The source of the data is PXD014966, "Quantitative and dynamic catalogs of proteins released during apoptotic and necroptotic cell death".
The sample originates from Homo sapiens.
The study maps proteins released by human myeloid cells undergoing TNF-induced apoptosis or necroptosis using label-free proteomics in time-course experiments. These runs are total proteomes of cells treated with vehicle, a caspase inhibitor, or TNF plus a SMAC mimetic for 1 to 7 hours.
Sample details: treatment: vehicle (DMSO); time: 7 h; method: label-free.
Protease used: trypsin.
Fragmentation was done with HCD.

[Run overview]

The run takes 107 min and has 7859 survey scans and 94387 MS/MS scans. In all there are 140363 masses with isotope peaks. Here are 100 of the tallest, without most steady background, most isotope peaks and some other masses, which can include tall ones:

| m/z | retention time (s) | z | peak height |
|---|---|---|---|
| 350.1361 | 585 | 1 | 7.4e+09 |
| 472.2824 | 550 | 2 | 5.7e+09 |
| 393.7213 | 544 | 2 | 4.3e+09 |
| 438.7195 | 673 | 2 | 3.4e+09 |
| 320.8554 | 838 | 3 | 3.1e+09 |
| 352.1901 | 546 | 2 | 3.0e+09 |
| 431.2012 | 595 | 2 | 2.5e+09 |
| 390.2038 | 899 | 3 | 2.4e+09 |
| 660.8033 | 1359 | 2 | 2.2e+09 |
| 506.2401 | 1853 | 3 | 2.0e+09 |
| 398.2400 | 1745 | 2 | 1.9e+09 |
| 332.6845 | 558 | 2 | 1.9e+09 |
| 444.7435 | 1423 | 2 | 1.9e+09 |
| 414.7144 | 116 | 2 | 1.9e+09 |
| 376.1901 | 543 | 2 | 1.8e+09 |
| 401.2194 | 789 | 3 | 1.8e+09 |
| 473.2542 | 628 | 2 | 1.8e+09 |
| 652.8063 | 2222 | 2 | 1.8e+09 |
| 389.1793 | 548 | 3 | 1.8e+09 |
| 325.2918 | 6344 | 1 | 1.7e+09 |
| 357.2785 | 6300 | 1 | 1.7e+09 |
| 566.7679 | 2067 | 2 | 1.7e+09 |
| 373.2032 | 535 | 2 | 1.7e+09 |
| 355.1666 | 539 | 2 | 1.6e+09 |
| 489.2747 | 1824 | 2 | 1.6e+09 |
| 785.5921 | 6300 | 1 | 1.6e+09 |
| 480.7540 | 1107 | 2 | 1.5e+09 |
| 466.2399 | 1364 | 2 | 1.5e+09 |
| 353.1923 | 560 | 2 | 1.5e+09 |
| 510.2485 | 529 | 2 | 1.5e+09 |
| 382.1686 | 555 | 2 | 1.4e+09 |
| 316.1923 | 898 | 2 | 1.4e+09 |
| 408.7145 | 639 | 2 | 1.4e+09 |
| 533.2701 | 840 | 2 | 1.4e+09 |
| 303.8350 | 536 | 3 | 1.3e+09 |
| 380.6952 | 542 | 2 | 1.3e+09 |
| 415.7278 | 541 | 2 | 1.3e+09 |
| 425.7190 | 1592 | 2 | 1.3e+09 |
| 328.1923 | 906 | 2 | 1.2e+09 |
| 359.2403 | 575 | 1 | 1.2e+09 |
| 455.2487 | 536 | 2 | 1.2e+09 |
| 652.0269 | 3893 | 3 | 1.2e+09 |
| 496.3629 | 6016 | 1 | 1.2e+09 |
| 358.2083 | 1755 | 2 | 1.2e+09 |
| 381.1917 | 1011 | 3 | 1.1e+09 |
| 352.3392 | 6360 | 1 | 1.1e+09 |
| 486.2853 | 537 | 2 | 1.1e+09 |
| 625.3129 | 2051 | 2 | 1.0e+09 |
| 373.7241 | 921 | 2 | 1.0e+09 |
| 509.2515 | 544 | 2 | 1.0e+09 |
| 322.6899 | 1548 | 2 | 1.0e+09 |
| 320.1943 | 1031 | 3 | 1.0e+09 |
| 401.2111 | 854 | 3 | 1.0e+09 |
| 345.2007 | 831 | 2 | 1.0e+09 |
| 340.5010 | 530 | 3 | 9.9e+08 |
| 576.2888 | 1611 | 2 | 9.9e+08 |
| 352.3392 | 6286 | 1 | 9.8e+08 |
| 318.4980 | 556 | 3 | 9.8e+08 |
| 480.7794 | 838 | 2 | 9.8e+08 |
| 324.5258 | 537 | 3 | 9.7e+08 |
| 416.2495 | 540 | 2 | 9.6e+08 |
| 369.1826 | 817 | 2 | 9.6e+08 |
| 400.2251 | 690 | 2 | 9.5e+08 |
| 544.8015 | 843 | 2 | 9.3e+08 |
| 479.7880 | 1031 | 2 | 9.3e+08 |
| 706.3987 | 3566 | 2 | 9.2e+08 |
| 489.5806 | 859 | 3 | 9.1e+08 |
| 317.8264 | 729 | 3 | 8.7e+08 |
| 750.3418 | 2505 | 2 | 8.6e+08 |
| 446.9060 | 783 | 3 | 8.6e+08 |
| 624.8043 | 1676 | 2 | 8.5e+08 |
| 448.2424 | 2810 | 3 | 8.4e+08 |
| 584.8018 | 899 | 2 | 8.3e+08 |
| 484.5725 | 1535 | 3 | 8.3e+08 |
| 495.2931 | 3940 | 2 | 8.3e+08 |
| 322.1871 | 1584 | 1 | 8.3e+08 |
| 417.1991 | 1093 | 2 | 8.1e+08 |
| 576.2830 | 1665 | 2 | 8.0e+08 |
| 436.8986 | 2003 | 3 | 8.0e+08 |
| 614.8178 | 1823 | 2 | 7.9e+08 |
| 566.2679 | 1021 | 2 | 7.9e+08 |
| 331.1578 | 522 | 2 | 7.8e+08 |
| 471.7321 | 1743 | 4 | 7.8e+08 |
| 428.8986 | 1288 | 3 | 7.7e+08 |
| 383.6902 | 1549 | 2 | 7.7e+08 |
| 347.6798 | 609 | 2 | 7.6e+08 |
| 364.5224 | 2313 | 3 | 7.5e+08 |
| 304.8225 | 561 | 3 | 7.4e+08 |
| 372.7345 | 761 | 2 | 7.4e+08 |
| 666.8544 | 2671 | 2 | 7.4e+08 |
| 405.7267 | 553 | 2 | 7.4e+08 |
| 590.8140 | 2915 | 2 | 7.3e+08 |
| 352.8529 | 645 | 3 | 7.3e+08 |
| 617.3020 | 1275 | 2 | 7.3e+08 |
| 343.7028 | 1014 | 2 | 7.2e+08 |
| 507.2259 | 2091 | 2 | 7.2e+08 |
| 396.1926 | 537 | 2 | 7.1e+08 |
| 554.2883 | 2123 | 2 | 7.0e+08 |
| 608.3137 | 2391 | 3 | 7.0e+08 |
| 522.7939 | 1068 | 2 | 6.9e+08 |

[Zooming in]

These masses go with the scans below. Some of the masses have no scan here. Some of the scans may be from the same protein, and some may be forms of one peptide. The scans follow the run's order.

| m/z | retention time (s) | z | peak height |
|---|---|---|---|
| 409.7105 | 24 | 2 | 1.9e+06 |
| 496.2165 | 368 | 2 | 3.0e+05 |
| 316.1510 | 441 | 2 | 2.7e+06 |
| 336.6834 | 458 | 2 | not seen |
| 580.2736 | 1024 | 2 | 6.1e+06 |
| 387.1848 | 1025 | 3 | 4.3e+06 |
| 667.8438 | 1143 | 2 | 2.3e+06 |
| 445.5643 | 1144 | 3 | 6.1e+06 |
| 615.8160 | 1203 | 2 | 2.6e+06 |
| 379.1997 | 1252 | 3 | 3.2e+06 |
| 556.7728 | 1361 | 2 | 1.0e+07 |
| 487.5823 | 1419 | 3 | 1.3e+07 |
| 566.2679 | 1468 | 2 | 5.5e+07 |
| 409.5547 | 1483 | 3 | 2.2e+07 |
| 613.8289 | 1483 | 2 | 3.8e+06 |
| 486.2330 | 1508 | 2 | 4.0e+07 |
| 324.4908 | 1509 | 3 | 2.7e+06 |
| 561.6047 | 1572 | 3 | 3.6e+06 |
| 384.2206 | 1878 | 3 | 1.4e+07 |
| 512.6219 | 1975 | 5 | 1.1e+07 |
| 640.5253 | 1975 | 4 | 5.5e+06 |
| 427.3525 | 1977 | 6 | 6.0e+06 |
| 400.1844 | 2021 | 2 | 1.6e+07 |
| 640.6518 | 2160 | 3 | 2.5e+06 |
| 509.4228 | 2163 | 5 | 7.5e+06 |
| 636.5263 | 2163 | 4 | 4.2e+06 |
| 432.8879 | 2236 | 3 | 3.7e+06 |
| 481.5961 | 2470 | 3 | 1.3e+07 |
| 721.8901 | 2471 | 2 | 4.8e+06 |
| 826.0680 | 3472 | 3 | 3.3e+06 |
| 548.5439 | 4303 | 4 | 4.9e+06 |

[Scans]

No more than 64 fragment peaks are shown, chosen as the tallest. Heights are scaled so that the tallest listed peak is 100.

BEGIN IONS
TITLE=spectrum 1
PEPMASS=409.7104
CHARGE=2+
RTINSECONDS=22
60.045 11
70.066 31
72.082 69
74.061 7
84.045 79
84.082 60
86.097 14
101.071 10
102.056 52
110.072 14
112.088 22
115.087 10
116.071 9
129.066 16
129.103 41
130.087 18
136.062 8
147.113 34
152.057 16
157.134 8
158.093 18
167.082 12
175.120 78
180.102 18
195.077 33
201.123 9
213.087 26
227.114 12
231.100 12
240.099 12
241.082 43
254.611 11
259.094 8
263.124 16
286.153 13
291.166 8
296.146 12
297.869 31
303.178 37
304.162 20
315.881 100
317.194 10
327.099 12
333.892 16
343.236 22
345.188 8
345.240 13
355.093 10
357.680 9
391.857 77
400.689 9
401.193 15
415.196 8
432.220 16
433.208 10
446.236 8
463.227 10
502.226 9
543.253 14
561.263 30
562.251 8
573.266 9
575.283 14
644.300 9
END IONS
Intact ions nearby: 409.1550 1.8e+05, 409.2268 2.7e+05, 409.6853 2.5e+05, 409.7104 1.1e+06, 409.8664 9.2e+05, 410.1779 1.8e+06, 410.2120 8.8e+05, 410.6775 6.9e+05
Peptide call: SREEAAR
Certainty: 99%
Peak annotations: 60.045 a1; 84.045 Imm-E-18; 102.056 Imm-E; 112.088 Imm-R-17; 158.093 y1-17; 175.120 y1; 227.114 b2-17; 317.194 y3; 345.188 a3; 357.680 y6-17(2+); 401.193 p-17(2+); 446.236 y4; 502.226 b4; 573.266 b5; 575.283 y5; 644.300 b6

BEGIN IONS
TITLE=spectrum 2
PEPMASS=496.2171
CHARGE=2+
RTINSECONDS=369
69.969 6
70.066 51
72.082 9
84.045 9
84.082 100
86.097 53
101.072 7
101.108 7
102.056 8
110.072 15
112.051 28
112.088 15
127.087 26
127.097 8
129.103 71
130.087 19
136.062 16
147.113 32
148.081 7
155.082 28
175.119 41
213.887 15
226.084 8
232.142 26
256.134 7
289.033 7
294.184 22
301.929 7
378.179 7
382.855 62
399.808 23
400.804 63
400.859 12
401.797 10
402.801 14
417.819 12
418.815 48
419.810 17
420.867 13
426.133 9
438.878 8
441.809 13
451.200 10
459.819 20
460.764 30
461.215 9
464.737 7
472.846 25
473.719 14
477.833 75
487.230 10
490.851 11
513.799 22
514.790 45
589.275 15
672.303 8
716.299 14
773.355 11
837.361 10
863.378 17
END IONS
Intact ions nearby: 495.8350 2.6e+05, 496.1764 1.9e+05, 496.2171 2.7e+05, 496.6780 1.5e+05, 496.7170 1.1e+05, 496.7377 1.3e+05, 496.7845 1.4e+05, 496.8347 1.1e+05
Peptide call: GPTM[Oxidation]QNDGR
Certainty: 99%
Peak annotations: 70.066 Imm-P; 84.045 Imm-Q-17; 101.072 Imm-Q; 112.088 Imm-R-17; 127.087 a2; 155.082 b2; 175.119 y1; 232.142 y2; 256.134 b3; 461.215 y4; 589.275 y5; 837.361 y7

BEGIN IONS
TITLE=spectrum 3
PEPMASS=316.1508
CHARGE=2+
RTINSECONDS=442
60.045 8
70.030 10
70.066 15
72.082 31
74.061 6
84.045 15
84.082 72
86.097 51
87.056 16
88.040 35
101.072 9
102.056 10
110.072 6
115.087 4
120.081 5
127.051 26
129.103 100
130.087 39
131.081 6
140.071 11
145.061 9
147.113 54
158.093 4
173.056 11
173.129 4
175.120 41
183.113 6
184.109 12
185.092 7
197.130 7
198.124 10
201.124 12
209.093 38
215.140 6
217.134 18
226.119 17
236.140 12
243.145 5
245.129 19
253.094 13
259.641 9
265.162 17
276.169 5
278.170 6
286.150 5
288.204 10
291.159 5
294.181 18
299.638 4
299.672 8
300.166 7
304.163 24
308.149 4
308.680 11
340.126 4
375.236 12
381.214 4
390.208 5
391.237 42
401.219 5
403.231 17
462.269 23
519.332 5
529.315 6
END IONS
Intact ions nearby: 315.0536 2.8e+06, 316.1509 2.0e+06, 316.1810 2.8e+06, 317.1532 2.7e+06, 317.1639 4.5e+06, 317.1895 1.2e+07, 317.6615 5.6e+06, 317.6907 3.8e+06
Peptide call: unknown

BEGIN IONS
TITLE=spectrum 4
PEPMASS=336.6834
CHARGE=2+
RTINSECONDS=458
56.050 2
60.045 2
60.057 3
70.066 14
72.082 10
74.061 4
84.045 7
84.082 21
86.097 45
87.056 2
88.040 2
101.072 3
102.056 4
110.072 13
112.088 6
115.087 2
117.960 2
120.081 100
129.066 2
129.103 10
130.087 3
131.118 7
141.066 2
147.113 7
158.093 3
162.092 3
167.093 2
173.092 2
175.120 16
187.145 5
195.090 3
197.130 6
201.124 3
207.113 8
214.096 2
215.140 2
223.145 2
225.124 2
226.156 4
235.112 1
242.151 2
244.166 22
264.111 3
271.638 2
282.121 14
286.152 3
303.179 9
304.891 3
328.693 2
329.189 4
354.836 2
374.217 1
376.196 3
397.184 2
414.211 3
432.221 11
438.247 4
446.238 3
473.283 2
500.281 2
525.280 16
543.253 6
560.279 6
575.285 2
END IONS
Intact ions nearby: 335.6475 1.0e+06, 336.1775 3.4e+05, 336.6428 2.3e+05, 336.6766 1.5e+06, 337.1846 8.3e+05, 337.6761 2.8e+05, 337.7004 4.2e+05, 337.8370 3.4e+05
Peptide call: no reliable match

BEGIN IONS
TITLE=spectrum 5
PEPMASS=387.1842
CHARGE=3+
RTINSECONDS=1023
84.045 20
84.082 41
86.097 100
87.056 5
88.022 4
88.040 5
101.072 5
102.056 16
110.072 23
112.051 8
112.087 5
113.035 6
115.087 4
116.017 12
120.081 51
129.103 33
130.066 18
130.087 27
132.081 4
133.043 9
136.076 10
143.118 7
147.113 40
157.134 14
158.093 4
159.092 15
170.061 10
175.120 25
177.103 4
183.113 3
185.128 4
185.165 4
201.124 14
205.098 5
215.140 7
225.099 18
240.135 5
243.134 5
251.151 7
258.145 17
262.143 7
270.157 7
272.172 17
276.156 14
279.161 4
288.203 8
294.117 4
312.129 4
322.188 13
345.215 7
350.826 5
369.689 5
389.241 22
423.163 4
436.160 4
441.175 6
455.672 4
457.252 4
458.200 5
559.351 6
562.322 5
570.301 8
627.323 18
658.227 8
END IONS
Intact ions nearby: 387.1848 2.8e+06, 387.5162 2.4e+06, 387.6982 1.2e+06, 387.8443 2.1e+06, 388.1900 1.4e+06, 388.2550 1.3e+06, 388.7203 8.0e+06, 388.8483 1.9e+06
Peptide call: SHSEC[Carbamidomethyl]GIIEK
Certainty: 99%
Peak annotations: 84.045 Imm-E-18; 84.082 Imm-K-17; 86.097 Imm-L/I; 102.056 Imm-E; 110.072 Imm-H; 129.103 y1-18; 130.087 y1-17; 133.043 Imm-C(cam); 147.113 y1; 225.099 b2; 258.145 y2-18; 276.156 y2; 312.129 b3; 389.241 y3; 423.163 b4-18; 441.175 b4; 559.351 y5; 658.227 b6

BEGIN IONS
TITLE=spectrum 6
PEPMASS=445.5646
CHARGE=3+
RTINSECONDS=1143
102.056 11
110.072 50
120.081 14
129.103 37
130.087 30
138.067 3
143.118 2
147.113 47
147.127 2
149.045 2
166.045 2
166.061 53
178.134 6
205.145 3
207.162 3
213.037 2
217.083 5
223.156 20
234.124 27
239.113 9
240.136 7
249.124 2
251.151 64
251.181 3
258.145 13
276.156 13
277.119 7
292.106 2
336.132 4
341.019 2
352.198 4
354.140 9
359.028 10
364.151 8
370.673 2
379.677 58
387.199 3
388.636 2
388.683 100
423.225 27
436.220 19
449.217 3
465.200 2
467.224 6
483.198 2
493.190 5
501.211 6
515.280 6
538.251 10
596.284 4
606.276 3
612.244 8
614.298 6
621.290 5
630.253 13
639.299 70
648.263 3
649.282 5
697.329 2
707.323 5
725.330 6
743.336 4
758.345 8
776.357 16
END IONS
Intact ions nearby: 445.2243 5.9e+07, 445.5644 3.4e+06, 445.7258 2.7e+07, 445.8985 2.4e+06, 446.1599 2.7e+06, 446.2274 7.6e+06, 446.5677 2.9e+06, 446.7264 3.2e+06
Peptide call: KSEGLITSENEK
Certainty: 90%
Peak annotations: 102.056 Imm-E; 129.103 y1-18; 130.087 y1-17; 147.113 y1; 258.145 b5(2+); 276.156 y2; 515.280 b5; 606.276 y5; 707.323 y6
Probable second peptide in the scan: IHTDFEK [z=2] - 251.151 b2; 352.198 b3; 423.225 y3; 467.224 b4; 538.251 y4; 614.298 b5; 639.299 y5; 743.336 b6; 776.357 y6

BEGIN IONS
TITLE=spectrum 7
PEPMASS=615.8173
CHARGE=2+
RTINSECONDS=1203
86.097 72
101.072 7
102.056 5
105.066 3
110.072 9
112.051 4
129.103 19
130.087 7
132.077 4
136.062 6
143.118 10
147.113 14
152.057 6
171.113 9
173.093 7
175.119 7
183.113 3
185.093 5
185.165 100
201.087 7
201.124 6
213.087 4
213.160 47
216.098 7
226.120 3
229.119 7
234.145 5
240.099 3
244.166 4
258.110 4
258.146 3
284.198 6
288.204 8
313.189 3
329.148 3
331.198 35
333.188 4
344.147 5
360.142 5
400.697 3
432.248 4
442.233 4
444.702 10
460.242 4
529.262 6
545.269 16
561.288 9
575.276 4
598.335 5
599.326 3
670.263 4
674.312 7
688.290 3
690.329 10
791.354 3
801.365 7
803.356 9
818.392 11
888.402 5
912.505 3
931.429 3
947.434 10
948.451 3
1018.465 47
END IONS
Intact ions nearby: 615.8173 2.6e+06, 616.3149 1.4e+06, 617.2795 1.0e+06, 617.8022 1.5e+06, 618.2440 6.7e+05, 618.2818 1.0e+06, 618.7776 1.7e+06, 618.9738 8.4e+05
Peptide call: LVAEQETEPSK
Certainty: 99%
Peak annotations: 86.097 Imm-L/I; 101.072 Imm-Q; 102.056 Imm-E; 129.103 y1-18; 130.087 y1-17; 143.118 internal VA-28; 147.113 y1; 171.113 internal VA; 173.093 internal AE-28; 185.093 internal PS; 185.165 a2; 201.087 internal AE; 213.160 b2; 234.145 y2; 240.099 internal EQ-18; 258.110 internal EQ; 284.198 b3; 313.189 y3-18; 329.148 internal AEQ; 331.198 y3; 360.142 internal ETE; 400.697 y7-18(2+); 442.233 y4-18; 460.242 y4; 561.288 y5; 690.329 y6; 801.365 y7-17; 818.392 y7; 947.434 y8; 1018.465 y9

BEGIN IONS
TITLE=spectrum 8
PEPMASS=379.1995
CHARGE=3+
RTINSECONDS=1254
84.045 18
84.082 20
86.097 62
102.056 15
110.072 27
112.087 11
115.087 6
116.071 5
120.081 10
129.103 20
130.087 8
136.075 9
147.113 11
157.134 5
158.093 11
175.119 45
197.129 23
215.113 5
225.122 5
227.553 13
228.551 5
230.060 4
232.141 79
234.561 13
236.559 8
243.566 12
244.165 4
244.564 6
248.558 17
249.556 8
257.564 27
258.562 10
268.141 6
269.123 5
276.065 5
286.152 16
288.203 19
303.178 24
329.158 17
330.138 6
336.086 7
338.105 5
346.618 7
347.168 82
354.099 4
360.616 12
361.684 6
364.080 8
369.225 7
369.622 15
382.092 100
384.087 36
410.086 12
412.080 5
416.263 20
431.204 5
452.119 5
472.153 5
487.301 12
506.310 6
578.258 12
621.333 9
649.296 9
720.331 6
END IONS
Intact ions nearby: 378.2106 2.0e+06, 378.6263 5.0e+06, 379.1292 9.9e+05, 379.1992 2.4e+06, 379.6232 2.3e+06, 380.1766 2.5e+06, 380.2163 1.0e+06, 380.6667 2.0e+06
Peptide call: ERYEAAIQR
Certainty: 99%
Peak annotations: 84.045 Imm-E-18; 86.097 Imm-L/I; 102.056 a1; 112.087 Imm-R-17; 136.075 Imm-Y; 158.093 y1-17; 175.119 y1; 268.141 b2-18; 269.123 b2-17; 286.152 b2; 303.178 y2; 416.263 y3; 431.204 b3-18; 487.301 y4; 578.258 b4; 649.296 b5; 720.331 b6

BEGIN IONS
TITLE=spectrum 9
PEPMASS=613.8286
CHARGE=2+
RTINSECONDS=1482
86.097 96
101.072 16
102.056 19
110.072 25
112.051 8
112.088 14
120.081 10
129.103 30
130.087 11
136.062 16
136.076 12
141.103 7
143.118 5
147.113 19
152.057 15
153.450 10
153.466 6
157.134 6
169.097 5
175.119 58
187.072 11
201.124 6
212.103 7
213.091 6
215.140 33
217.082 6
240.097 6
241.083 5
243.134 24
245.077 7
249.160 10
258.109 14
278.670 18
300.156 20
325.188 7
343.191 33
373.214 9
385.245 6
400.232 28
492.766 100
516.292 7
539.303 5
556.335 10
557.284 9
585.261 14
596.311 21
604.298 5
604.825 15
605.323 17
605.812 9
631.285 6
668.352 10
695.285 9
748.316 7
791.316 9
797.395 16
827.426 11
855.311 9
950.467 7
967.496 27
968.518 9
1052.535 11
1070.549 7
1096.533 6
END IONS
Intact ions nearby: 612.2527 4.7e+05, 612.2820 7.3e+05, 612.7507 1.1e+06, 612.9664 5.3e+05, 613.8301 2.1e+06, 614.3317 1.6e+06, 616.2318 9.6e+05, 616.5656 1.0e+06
Peptide call: LEGLEERPQR
Certainty: 99%
Peak annotations: 86.097 Imm-L/I; 101.072 Imm-Q; 102.056 Imm-E; 112.088 Imm-R-17; 175.119 y1; 187.072 internal EG; 215.140 a2; 243.134 b2; 300.156 b3; 343.191 y5(2+); 400.232 y3; 492.766 y8(2+); 539.303 y4-17; 556.335 y4; 557.284 y9(2+); 604.825 p-18(2+); 605.323 p-18(2+) 13C; 668.352 y5-17; 797.395 y6-17; 827.426 b7; 967.496 y8-17; 1052.535 b9; 1096.533 y9-17

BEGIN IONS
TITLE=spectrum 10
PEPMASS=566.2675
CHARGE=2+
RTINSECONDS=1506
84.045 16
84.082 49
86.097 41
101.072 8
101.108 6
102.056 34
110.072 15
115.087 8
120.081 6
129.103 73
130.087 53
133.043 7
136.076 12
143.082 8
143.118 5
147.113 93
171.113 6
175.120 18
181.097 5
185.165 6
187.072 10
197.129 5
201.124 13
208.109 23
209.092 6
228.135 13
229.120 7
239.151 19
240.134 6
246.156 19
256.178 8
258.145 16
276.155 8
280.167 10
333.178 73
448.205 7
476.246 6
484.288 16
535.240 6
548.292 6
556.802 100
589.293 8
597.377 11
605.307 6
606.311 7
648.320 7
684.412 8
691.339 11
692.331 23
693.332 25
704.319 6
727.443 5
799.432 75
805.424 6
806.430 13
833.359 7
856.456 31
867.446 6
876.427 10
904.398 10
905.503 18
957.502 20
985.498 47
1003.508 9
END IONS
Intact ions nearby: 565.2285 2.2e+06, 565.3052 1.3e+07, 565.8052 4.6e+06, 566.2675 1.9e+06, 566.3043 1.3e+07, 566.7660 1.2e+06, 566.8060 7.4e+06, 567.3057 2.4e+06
Peptide call: GAVAEDGDELR
Certainty: 90%
Peak annotations: 84.045 Imm-E-18; 86.097 Imm-L/I; 101.072 a2; 102.056 Imm-E; 175.120 y1; 228.135 b3; 589.293 y5; 704.319 y6; 833.359 y7; 904.398 y8

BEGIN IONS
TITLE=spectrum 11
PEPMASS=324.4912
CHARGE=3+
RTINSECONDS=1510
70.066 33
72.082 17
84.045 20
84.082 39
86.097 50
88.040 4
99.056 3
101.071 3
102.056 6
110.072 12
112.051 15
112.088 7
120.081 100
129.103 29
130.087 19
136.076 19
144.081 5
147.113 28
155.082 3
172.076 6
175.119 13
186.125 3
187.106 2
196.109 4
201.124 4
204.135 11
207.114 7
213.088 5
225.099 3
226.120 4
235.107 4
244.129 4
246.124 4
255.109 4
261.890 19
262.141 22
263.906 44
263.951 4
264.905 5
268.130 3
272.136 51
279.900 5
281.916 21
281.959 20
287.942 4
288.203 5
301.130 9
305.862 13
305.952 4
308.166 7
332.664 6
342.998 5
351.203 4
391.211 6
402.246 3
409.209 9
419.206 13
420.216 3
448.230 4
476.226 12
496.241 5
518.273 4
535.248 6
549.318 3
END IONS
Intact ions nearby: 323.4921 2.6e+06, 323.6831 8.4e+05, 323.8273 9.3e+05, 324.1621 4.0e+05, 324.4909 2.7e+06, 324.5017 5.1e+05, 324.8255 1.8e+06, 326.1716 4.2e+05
Peptide call: RDFGSFDK
Certainty: 99%
Peak annotations: 84.082 Imm-K-17; 88.040 Imm-D; 112.088 Imm-R-17; 120.081 Imm-F; 129.103 y1-18; 130.087 y1-17; 147.113 y1; 244.129 y2-18; 255.109 b2-17; 262.141 y2; 268.130 y5-18(2+); 272.136 b2; 391.211 a3; 409.209 y3; 419.206 b3; 448.230 a4; 476.226 b4; 496.241 y4; 535.248 y5-18

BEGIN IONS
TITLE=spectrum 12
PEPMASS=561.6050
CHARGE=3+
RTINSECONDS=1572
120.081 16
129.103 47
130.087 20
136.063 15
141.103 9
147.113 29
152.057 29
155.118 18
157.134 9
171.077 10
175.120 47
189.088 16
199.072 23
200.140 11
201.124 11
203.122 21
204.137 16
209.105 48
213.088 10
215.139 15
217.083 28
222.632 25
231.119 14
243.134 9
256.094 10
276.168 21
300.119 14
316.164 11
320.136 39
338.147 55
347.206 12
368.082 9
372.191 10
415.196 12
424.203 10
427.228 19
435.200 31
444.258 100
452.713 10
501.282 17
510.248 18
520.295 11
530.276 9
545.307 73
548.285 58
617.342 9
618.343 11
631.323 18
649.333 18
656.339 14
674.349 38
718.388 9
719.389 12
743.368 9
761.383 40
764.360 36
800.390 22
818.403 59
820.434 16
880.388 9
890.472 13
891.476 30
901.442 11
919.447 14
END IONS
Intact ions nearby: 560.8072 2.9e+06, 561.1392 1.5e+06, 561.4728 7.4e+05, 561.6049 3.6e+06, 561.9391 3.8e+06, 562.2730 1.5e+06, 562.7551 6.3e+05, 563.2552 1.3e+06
Peptide call: HAEPLTDTGSETPTAR
Certainty: 99%
Peak annotations: 175.120 y1; 189.088 internal TD-28; 199.072 internal TD-18; 209.105 b2; 215.139 internal LT; 217.083 internal TD; 222.632 y4(2+); 316.164 b6-18(2+); 320.136 b3-18; 338.147 b3; 347.206 y3; 372.191 y7-18(2+); 424.203 b8-18(2+); 427.228 y4-17; 435.200 b4; 444.258 y4; 452.713 b9-18(2+); 530.276 b5-18; 545.307 y5; 548.285 b5; 631.323 b6-18; 649.333 b6; 656.339 y6-18; 674.349 y6; 743.368 y7-18; 761.383 y7; 764.360 b7; 800.390 y8-18; 818.403 y8; 901.442 y9-18; 919.447 y9

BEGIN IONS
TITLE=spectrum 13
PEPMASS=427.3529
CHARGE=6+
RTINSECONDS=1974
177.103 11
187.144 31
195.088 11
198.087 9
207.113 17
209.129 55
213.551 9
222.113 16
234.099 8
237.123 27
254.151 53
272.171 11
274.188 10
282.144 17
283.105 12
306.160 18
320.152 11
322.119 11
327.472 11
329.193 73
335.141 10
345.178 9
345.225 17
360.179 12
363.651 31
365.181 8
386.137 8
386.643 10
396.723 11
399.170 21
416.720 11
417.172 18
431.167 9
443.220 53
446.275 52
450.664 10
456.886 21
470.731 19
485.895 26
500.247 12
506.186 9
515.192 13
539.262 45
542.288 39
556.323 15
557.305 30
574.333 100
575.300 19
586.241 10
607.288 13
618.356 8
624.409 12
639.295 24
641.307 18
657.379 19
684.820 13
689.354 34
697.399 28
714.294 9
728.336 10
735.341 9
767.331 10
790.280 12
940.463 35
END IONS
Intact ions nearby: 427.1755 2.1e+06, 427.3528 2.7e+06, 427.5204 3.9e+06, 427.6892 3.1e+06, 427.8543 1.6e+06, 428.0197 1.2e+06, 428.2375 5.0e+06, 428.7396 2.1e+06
Peptide call: GM[Oxidation]GGHGYGGAGDASSGFHGGHFVHMR
Certainty: 90%
Peak annotations: 198.087 b3-64; 222.113 y3(2+); 306.160 y2; 345.178 y5(2+); 386.643 b9-18(2+); 431.167 b10(2+); 443.220 y3; 456.886 y12(3+); 470.731 y8(2+); 485.895 y13(3+); 539.262 y9(2+); 542.288 y4; 641.307 y11(2+); 684.820 y12(2+); 689.354 y5; 728.336 y13(2+); 790.280 b9; 940.463 y8

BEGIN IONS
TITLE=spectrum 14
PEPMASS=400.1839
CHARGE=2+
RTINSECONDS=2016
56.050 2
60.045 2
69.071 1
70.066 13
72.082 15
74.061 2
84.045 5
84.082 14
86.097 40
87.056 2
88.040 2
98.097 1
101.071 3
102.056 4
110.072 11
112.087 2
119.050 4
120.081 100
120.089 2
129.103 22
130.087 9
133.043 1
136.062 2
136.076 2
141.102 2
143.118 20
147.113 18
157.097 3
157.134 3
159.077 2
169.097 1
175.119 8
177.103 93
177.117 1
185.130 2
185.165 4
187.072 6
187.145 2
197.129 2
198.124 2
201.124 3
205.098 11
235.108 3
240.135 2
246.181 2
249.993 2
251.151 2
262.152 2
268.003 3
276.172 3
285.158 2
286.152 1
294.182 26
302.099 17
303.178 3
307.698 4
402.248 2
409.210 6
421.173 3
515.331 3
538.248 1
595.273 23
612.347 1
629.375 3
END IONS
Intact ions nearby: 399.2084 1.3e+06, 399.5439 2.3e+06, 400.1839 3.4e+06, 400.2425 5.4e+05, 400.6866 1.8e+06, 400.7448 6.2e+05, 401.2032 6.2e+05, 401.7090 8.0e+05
Peptide call: GFGEDFK
Certainty: 99%
Peak annotations: 84.045 Imm-E-18; 84.082 Imm-K-17; 88.040 Imm-D; 102.056 Imm-E; 120.081 Imm-F; 129.103 y1-18; 130.087 y1-17; 147.113 y1; 159.077 internal GE-28; 177.103 a2; 187.072 internal GE; 205.098 b2; 276.172 y2-18; 294.182 y2; 302.099 internal GED; 409.210 y3; 538.248 y4; 595.273 y5

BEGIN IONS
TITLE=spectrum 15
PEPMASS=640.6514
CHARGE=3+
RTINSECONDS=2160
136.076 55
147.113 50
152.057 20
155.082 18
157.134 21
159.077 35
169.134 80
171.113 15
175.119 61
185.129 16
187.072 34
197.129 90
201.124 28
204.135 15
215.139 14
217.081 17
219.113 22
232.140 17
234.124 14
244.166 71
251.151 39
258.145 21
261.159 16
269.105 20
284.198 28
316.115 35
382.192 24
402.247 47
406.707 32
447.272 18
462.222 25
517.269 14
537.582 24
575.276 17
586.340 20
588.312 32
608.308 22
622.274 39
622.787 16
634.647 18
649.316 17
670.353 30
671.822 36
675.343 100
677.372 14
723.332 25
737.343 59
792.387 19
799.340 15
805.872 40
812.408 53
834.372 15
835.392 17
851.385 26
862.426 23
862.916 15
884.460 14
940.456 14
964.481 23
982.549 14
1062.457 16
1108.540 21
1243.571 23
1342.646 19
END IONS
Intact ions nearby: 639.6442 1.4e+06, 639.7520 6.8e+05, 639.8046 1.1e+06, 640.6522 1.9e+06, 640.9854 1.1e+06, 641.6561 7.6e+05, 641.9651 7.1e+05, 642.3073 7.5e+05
Peptide call: PVLHMVSSEQHSADLNR
Certainty: 99%
Peak annotations: 159.077 internal SA; 169.134 a2; 175.119 y1; 187.072 internal AD; 197.129 b2; 217.081 internal SE; 251.151 internal LH; 269.105 internal HM; 382.192 internal LHM; 402.247 y3; 406.707 y7(2+); 447.272 b4; 462.222 y8-17(2+); 517.269 y4; 537.582 y14(3+); 575.276 y15(3+); 588.312 y5; 634.647 p-18(3+); 671.822 y12(2+); 675.343 y6; 737.343 y13(2+); 805.872 y14(2+); 812.408 y7; 940.456 y8; 1108.540 b10; 1243.571 y11; 1342.646 y12

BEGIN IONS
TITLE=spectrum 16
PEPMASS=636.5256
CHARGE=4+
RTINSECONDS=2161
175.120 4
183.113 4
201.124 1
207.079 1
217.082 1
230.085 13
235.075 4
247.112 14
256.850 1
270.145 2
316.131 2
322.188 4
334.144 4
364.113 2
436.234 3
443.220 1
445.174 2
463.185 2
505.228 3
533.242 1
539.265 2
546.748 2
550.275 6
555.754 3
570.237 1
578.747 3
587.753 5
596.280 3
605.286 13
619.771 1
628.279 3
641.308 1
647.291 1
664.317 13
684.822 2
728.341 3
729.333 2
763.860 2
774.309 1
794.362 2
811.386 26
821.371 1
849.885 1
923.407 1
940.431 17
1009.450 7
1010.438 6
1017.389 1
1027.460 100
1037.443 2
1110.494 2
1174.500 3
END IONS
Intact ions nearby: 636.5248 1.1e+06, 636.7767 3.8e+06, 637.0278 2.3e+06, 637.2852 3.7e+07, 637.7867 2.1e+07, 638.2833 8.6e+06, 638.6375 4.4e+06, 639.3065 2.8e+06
Against scan 13, this peptide measures about 16.00 Da lighter. Recurring here: that scan's y3, y9(2+), y11(2+), y12(2+) and y13(2+).
Peptide call: GMGGHGYGGAGDASSGFHGGHFVHMR
Certainty: 90%
Peak annotations: 175.120 y1; 443.220 y3; 539.265 y9(2+); 641.308 y11(2+); 684.822 y12(2+); 728.341 y13(2+); 763.860 y14(2+); 821.371 y15(2+); 849.885 y16(2+); 1017.389 b12

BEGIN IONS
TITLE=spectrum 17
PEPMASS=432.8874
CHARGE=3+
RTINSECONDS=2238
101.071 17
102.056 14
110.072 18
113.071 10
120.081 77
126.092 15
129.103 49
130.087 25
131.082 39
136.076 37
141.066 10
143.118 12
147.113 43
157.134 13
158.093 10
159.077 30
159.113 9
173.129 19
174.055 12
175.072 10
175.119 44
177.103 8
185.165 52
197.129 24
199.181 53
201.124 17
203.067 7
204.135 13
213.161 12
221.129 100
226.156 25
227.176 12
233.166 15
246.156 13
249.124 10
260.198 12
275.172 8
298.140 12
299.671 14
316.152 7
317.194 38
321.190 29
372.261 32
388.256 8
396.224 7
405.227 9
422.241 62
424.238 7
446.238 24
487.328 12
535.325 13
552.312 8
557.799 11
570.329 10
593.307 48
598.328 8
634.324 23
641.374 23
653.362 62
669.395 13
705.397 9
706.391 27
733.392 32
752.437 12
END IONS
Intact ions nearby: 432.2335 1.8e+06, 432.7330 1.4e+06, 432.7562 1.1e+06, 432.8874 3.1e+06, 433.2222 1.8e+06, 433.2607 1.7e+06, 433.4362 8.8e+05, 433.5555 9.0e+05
Peptide call: TFDSIVM[Oxidation]DPKK
Certainty: 99%
Peak annotations: 120.081 Imm-F; 129.103 y1-18; 130.087 y1-17; 147.113 y1; 221.129 a2; 249.124 b2; 298.140 internal DSI-18; 316.152 internal DSI; 372.261 y3; 570.329 y5-64; 634.324 y5; 669.395 y6-64; 733.392 y6

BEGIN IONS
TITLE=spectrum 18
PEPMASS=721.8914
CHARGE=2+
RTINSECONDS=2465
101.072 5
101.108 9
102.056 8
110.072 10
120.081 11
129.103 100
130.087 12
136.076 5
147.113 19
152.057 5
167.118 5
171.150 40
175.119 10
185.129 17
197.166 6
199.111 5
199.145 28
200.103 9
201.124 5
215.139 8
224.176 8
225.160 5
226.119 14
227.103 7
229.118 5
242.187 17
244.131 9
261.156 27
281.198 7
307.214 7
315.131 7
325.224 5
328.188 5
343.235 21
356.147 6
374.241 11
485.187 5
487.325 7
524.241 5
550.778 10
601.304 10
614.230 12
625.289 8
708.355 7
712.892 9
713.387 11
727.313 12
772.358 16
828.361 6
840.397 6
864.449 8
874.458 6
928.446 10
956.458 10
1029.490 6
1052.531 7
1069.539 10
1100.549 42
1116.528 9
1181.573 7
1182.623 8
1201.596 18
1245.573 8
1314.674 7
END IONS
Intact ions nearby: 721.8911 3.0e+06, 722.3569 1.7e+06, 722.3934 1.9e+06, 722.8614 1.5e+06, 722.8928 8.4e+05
Peptide call: KLTPEEEEILNK
Certainty: 99%
Peak annotations: 101.108 a1; 102.056 Imm-E; 129.103 y1-18; 130.087 y1-17; 147.113 y1; 224.176 b2-18; 225.160 b2-17; 242.187 b2; 244.131 y2-17; 261.156 y2; 325.224 b3-18; 343.235 b3; 356.147 internal PEE; 374.241 y3; 485.187 internal PEEE; 487.325 y4; 550.778 y9(2+); 601.304 y10(2+); 614.230 internal PEEEE; 712.892 p-18(2+); 713.387 p-18(2+) 13C; 727.313 internal PEEEEI; 874.458 y7; 956.458 b8; 1069.539 b9; 1100.549 y9; 1182.623 b10; 1201.596 y10; 1314.674 y11

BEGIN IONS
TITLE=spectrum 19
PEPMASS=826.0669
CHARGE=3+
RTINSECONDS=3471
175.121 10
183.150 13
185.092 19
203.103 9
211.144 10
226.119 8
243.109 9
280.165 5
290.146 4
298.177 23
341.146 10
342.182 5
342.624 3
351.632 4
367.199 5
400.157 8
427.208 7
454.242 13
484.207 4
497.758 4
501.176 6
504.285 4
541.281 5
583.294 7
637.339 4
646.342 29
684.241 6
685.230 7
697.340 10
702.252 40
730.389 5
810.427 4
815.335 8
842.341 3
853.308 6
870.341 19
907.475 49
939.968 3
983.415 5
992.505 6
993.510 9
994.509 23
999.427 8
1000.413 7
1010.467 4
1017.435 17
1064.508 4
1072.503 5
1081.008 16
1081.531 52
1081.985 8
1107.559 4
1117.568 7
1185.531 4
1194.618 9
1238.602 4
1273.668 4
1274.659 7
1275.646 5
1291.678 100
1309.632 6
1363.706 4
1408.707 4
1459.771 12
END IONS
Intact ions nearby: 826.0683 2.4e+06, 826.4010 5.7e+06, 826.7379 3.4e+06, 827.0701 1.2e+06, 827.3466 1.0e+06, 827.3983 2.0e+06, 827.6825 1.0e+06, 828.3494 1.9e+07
Peptide call: TTLPQDC[Carbamidomethyl]SNPAPLSSPLNGVHDR
Certainty: 99%
Peak annotations: 175.121 y1; 183.150 internal LP-28; 185.092 b2-18; 203.103 b2; 211.144 internal LP; 226.119 internal PQ; 290.146 y2; 298.177 b3-18; 341.146 internal PQD; 427.208 y3; 454.242 y8(2+); 497.758 y9(2+); 501.176 internal PQDC[Carbamidomethyl]; 541.281 y10(2+); 583.294 y5; 637.339 y12-18(2+); 646.342 y12(2+); 697.340 y6; 702.252 internal PQDC[Carbamidomethyl]SN; 730.389 y14(2+); 810.427 y7; 907.475 y8; 994.509 y9; 999.427 b9-18; 1000.413 b9-17; 1017.435 b9; 1064.508 y10-17; 1072.503 y20-17(2+); 1081.008 y20(2+); 1081.531 y10; 1185.531 b11; 1194.618 y11; 1238.602 p(2+); 1273.668 y12-18; 1274.659 y12-17; 1291.678 y12; 1459.771 y14

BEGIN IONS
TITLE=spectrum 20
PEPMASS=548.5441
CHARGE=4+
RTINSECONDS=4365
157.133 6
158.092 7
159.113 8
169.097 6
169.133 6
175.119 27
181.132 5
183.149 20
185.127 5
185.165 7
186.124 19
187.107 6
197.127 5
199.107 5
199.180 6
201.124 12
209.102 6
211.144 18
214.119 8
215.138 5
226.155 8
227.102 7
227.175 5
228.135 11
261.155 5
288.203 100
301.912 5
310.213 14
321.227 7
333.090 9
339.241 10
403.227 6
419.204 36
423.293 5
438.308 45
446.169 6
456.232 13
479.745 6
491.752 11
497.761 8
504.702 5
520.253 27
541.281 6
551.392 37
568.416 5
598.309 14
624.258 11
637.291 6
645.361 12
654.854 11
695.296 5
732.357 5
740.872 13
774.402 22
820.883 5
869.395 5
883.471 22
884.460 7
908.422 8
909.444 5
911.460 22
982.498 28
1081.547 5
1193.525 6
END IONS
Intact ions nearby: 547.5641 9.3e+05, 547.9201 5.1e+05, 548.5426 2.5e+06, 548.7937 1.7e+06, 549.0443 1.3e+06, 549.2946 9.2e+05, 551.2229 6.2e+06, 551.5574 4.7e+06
Peptide call: KPLVLC[Carbamidomethyl]GDLNVAHEEIDLR
Certainty: 99%
Peak annotations: 158.092 y1-17; 175.119 y1; 186.124 internal NV-28; 209.102 internal AH; 211.144 b4-17(2+); 214.119 internal NV; 226.155 b2; 228.135 internal LN; 288.203 y2; 310.213 internal PLV; 321.227 b3-18; 339.241 b3; 403.227 y3; 438.308 b4; 446.169 internal LC[Carbamidomethyl]GD; 456.232 y7(2+); 491.752 y8(2+); 541.281 y9(2+); 551.392 b5; 598.309 y10(2+); 645.361 y5; 654.854 y11(2+); 732.357 y13-17(2+); 740.872 y13(2+); 774.402 y6; 820.883 y14(2+); 883.471 b8; 911.460 y7; 982.498 y8

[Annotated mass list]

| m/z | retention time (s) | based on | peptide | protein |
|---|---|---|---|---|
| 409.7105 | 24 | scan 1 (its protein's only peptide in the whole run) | SREEAAR | UQCC3 (rests on one peptide) |
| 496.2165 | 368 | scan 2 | GPTM[Oxidation]QNDGR | CCPG1 |
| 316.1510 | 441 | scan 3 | not assigned | - |
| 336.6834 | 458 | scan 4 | not assigned | - |
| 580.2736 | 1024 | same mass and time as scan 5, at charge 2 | SHSEC[Carbamidomethyl]GIIEK | DDX20 |
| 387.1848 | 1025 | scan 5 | SHSEC[Carbamidomethyl]GIIEK | DDX20 |
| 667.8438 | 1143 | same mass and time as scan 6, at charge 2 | KSEGLITSENEK | PTPN12 |
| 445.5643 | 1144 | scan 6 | KSEGLITSENEK | PTPN12 |
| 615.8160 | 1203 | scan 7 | LVAEQETEPSK | CCPG1 |
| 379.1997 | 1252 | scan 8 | ERYEAAIQR | MAP7D1 |
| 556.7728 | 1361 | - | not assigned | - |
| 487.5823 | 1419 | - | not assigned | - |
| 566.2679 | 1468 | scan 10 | GAVAEDGDELR | APEX1 |
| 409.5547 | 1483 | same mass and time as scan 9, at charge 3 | LEGLEERPQR | PSMA1 |
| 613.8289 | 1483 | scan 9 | LEGLEERPQR | PSMA1 |
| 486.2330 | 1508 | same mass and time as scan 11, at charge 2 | RDFGSFDK | SOD2 |
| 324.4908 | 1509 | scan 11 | RDFGSFDK | SOD2 |
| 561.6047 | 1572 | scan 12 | HAEPLTDTGSETPTAR | ERICH1 |
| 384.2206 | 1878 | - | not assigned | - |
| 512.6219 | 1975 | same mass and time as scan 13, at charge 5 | GM[Oxidation]GGHGYGGAGDASSGFHGGHFVHMR | HNRNPH3 |
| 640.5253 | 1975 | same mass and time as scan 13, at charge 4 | GM[Oxidation]GGHGYGGAGDASSGFHGGHFVHMR | HNRNPH3 |
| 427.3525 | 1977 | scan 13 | GM[Oxidation]GGHGYGGAGDASSGFHGGHFVHMR | HNRNPH3 |
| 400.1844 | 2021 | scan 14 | GFGEDFK | HEXA |
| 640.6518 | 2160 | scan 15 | PVLHMVSSEQHSADLNR | PTPN12 |
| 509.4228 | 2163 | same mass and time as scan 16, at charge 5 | GMGGHGYGGAGDASSGFHGGHFVHMR | HNRNPH3 |
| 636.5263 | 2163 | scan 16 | GMGGHGYGGAGDASSGFHGGHFVHMR | HNRNPH3 |
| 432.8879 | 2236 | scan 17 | TFDSIVM[Oxidation]DPKK | PDIA4 |
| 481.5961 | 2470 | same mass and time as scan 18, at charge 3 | KLTPEEEEILNK | RPS8 |
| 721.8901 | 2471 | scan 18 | KLTPEEEEILNK | RPS8 |
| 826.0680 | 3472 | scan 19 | TTLPQDC[Carbamidomethyl]SNPAPLSSPLNGVHDR | GLB1 |
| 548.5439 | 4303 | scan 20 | KPLVLC[Carbamidomethyl]GDLNVAHEEIDLR | APEX1 |

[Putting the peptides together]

- Scans 2 and 7: 2 peptides of Cell cycle progression protein 1 (CCPG1, Q9ULG6). These scans cover residues 194-204 and 585-593 of its 757 residues.
- Scans 6 and 15: 2 peptides of Tyrosine-protein phosphatase non-receptor type 12 (PTPN12, Q05209). These scans cover residues 391-407 and 712-723 of its 780 residues.
- Scans 10 and 20: 2 peptides of DNA repair nuclease/redox regulator APEX1 (APEX1, P27695). These scans cover residues 8-18 and 203-221 of its 318 residues.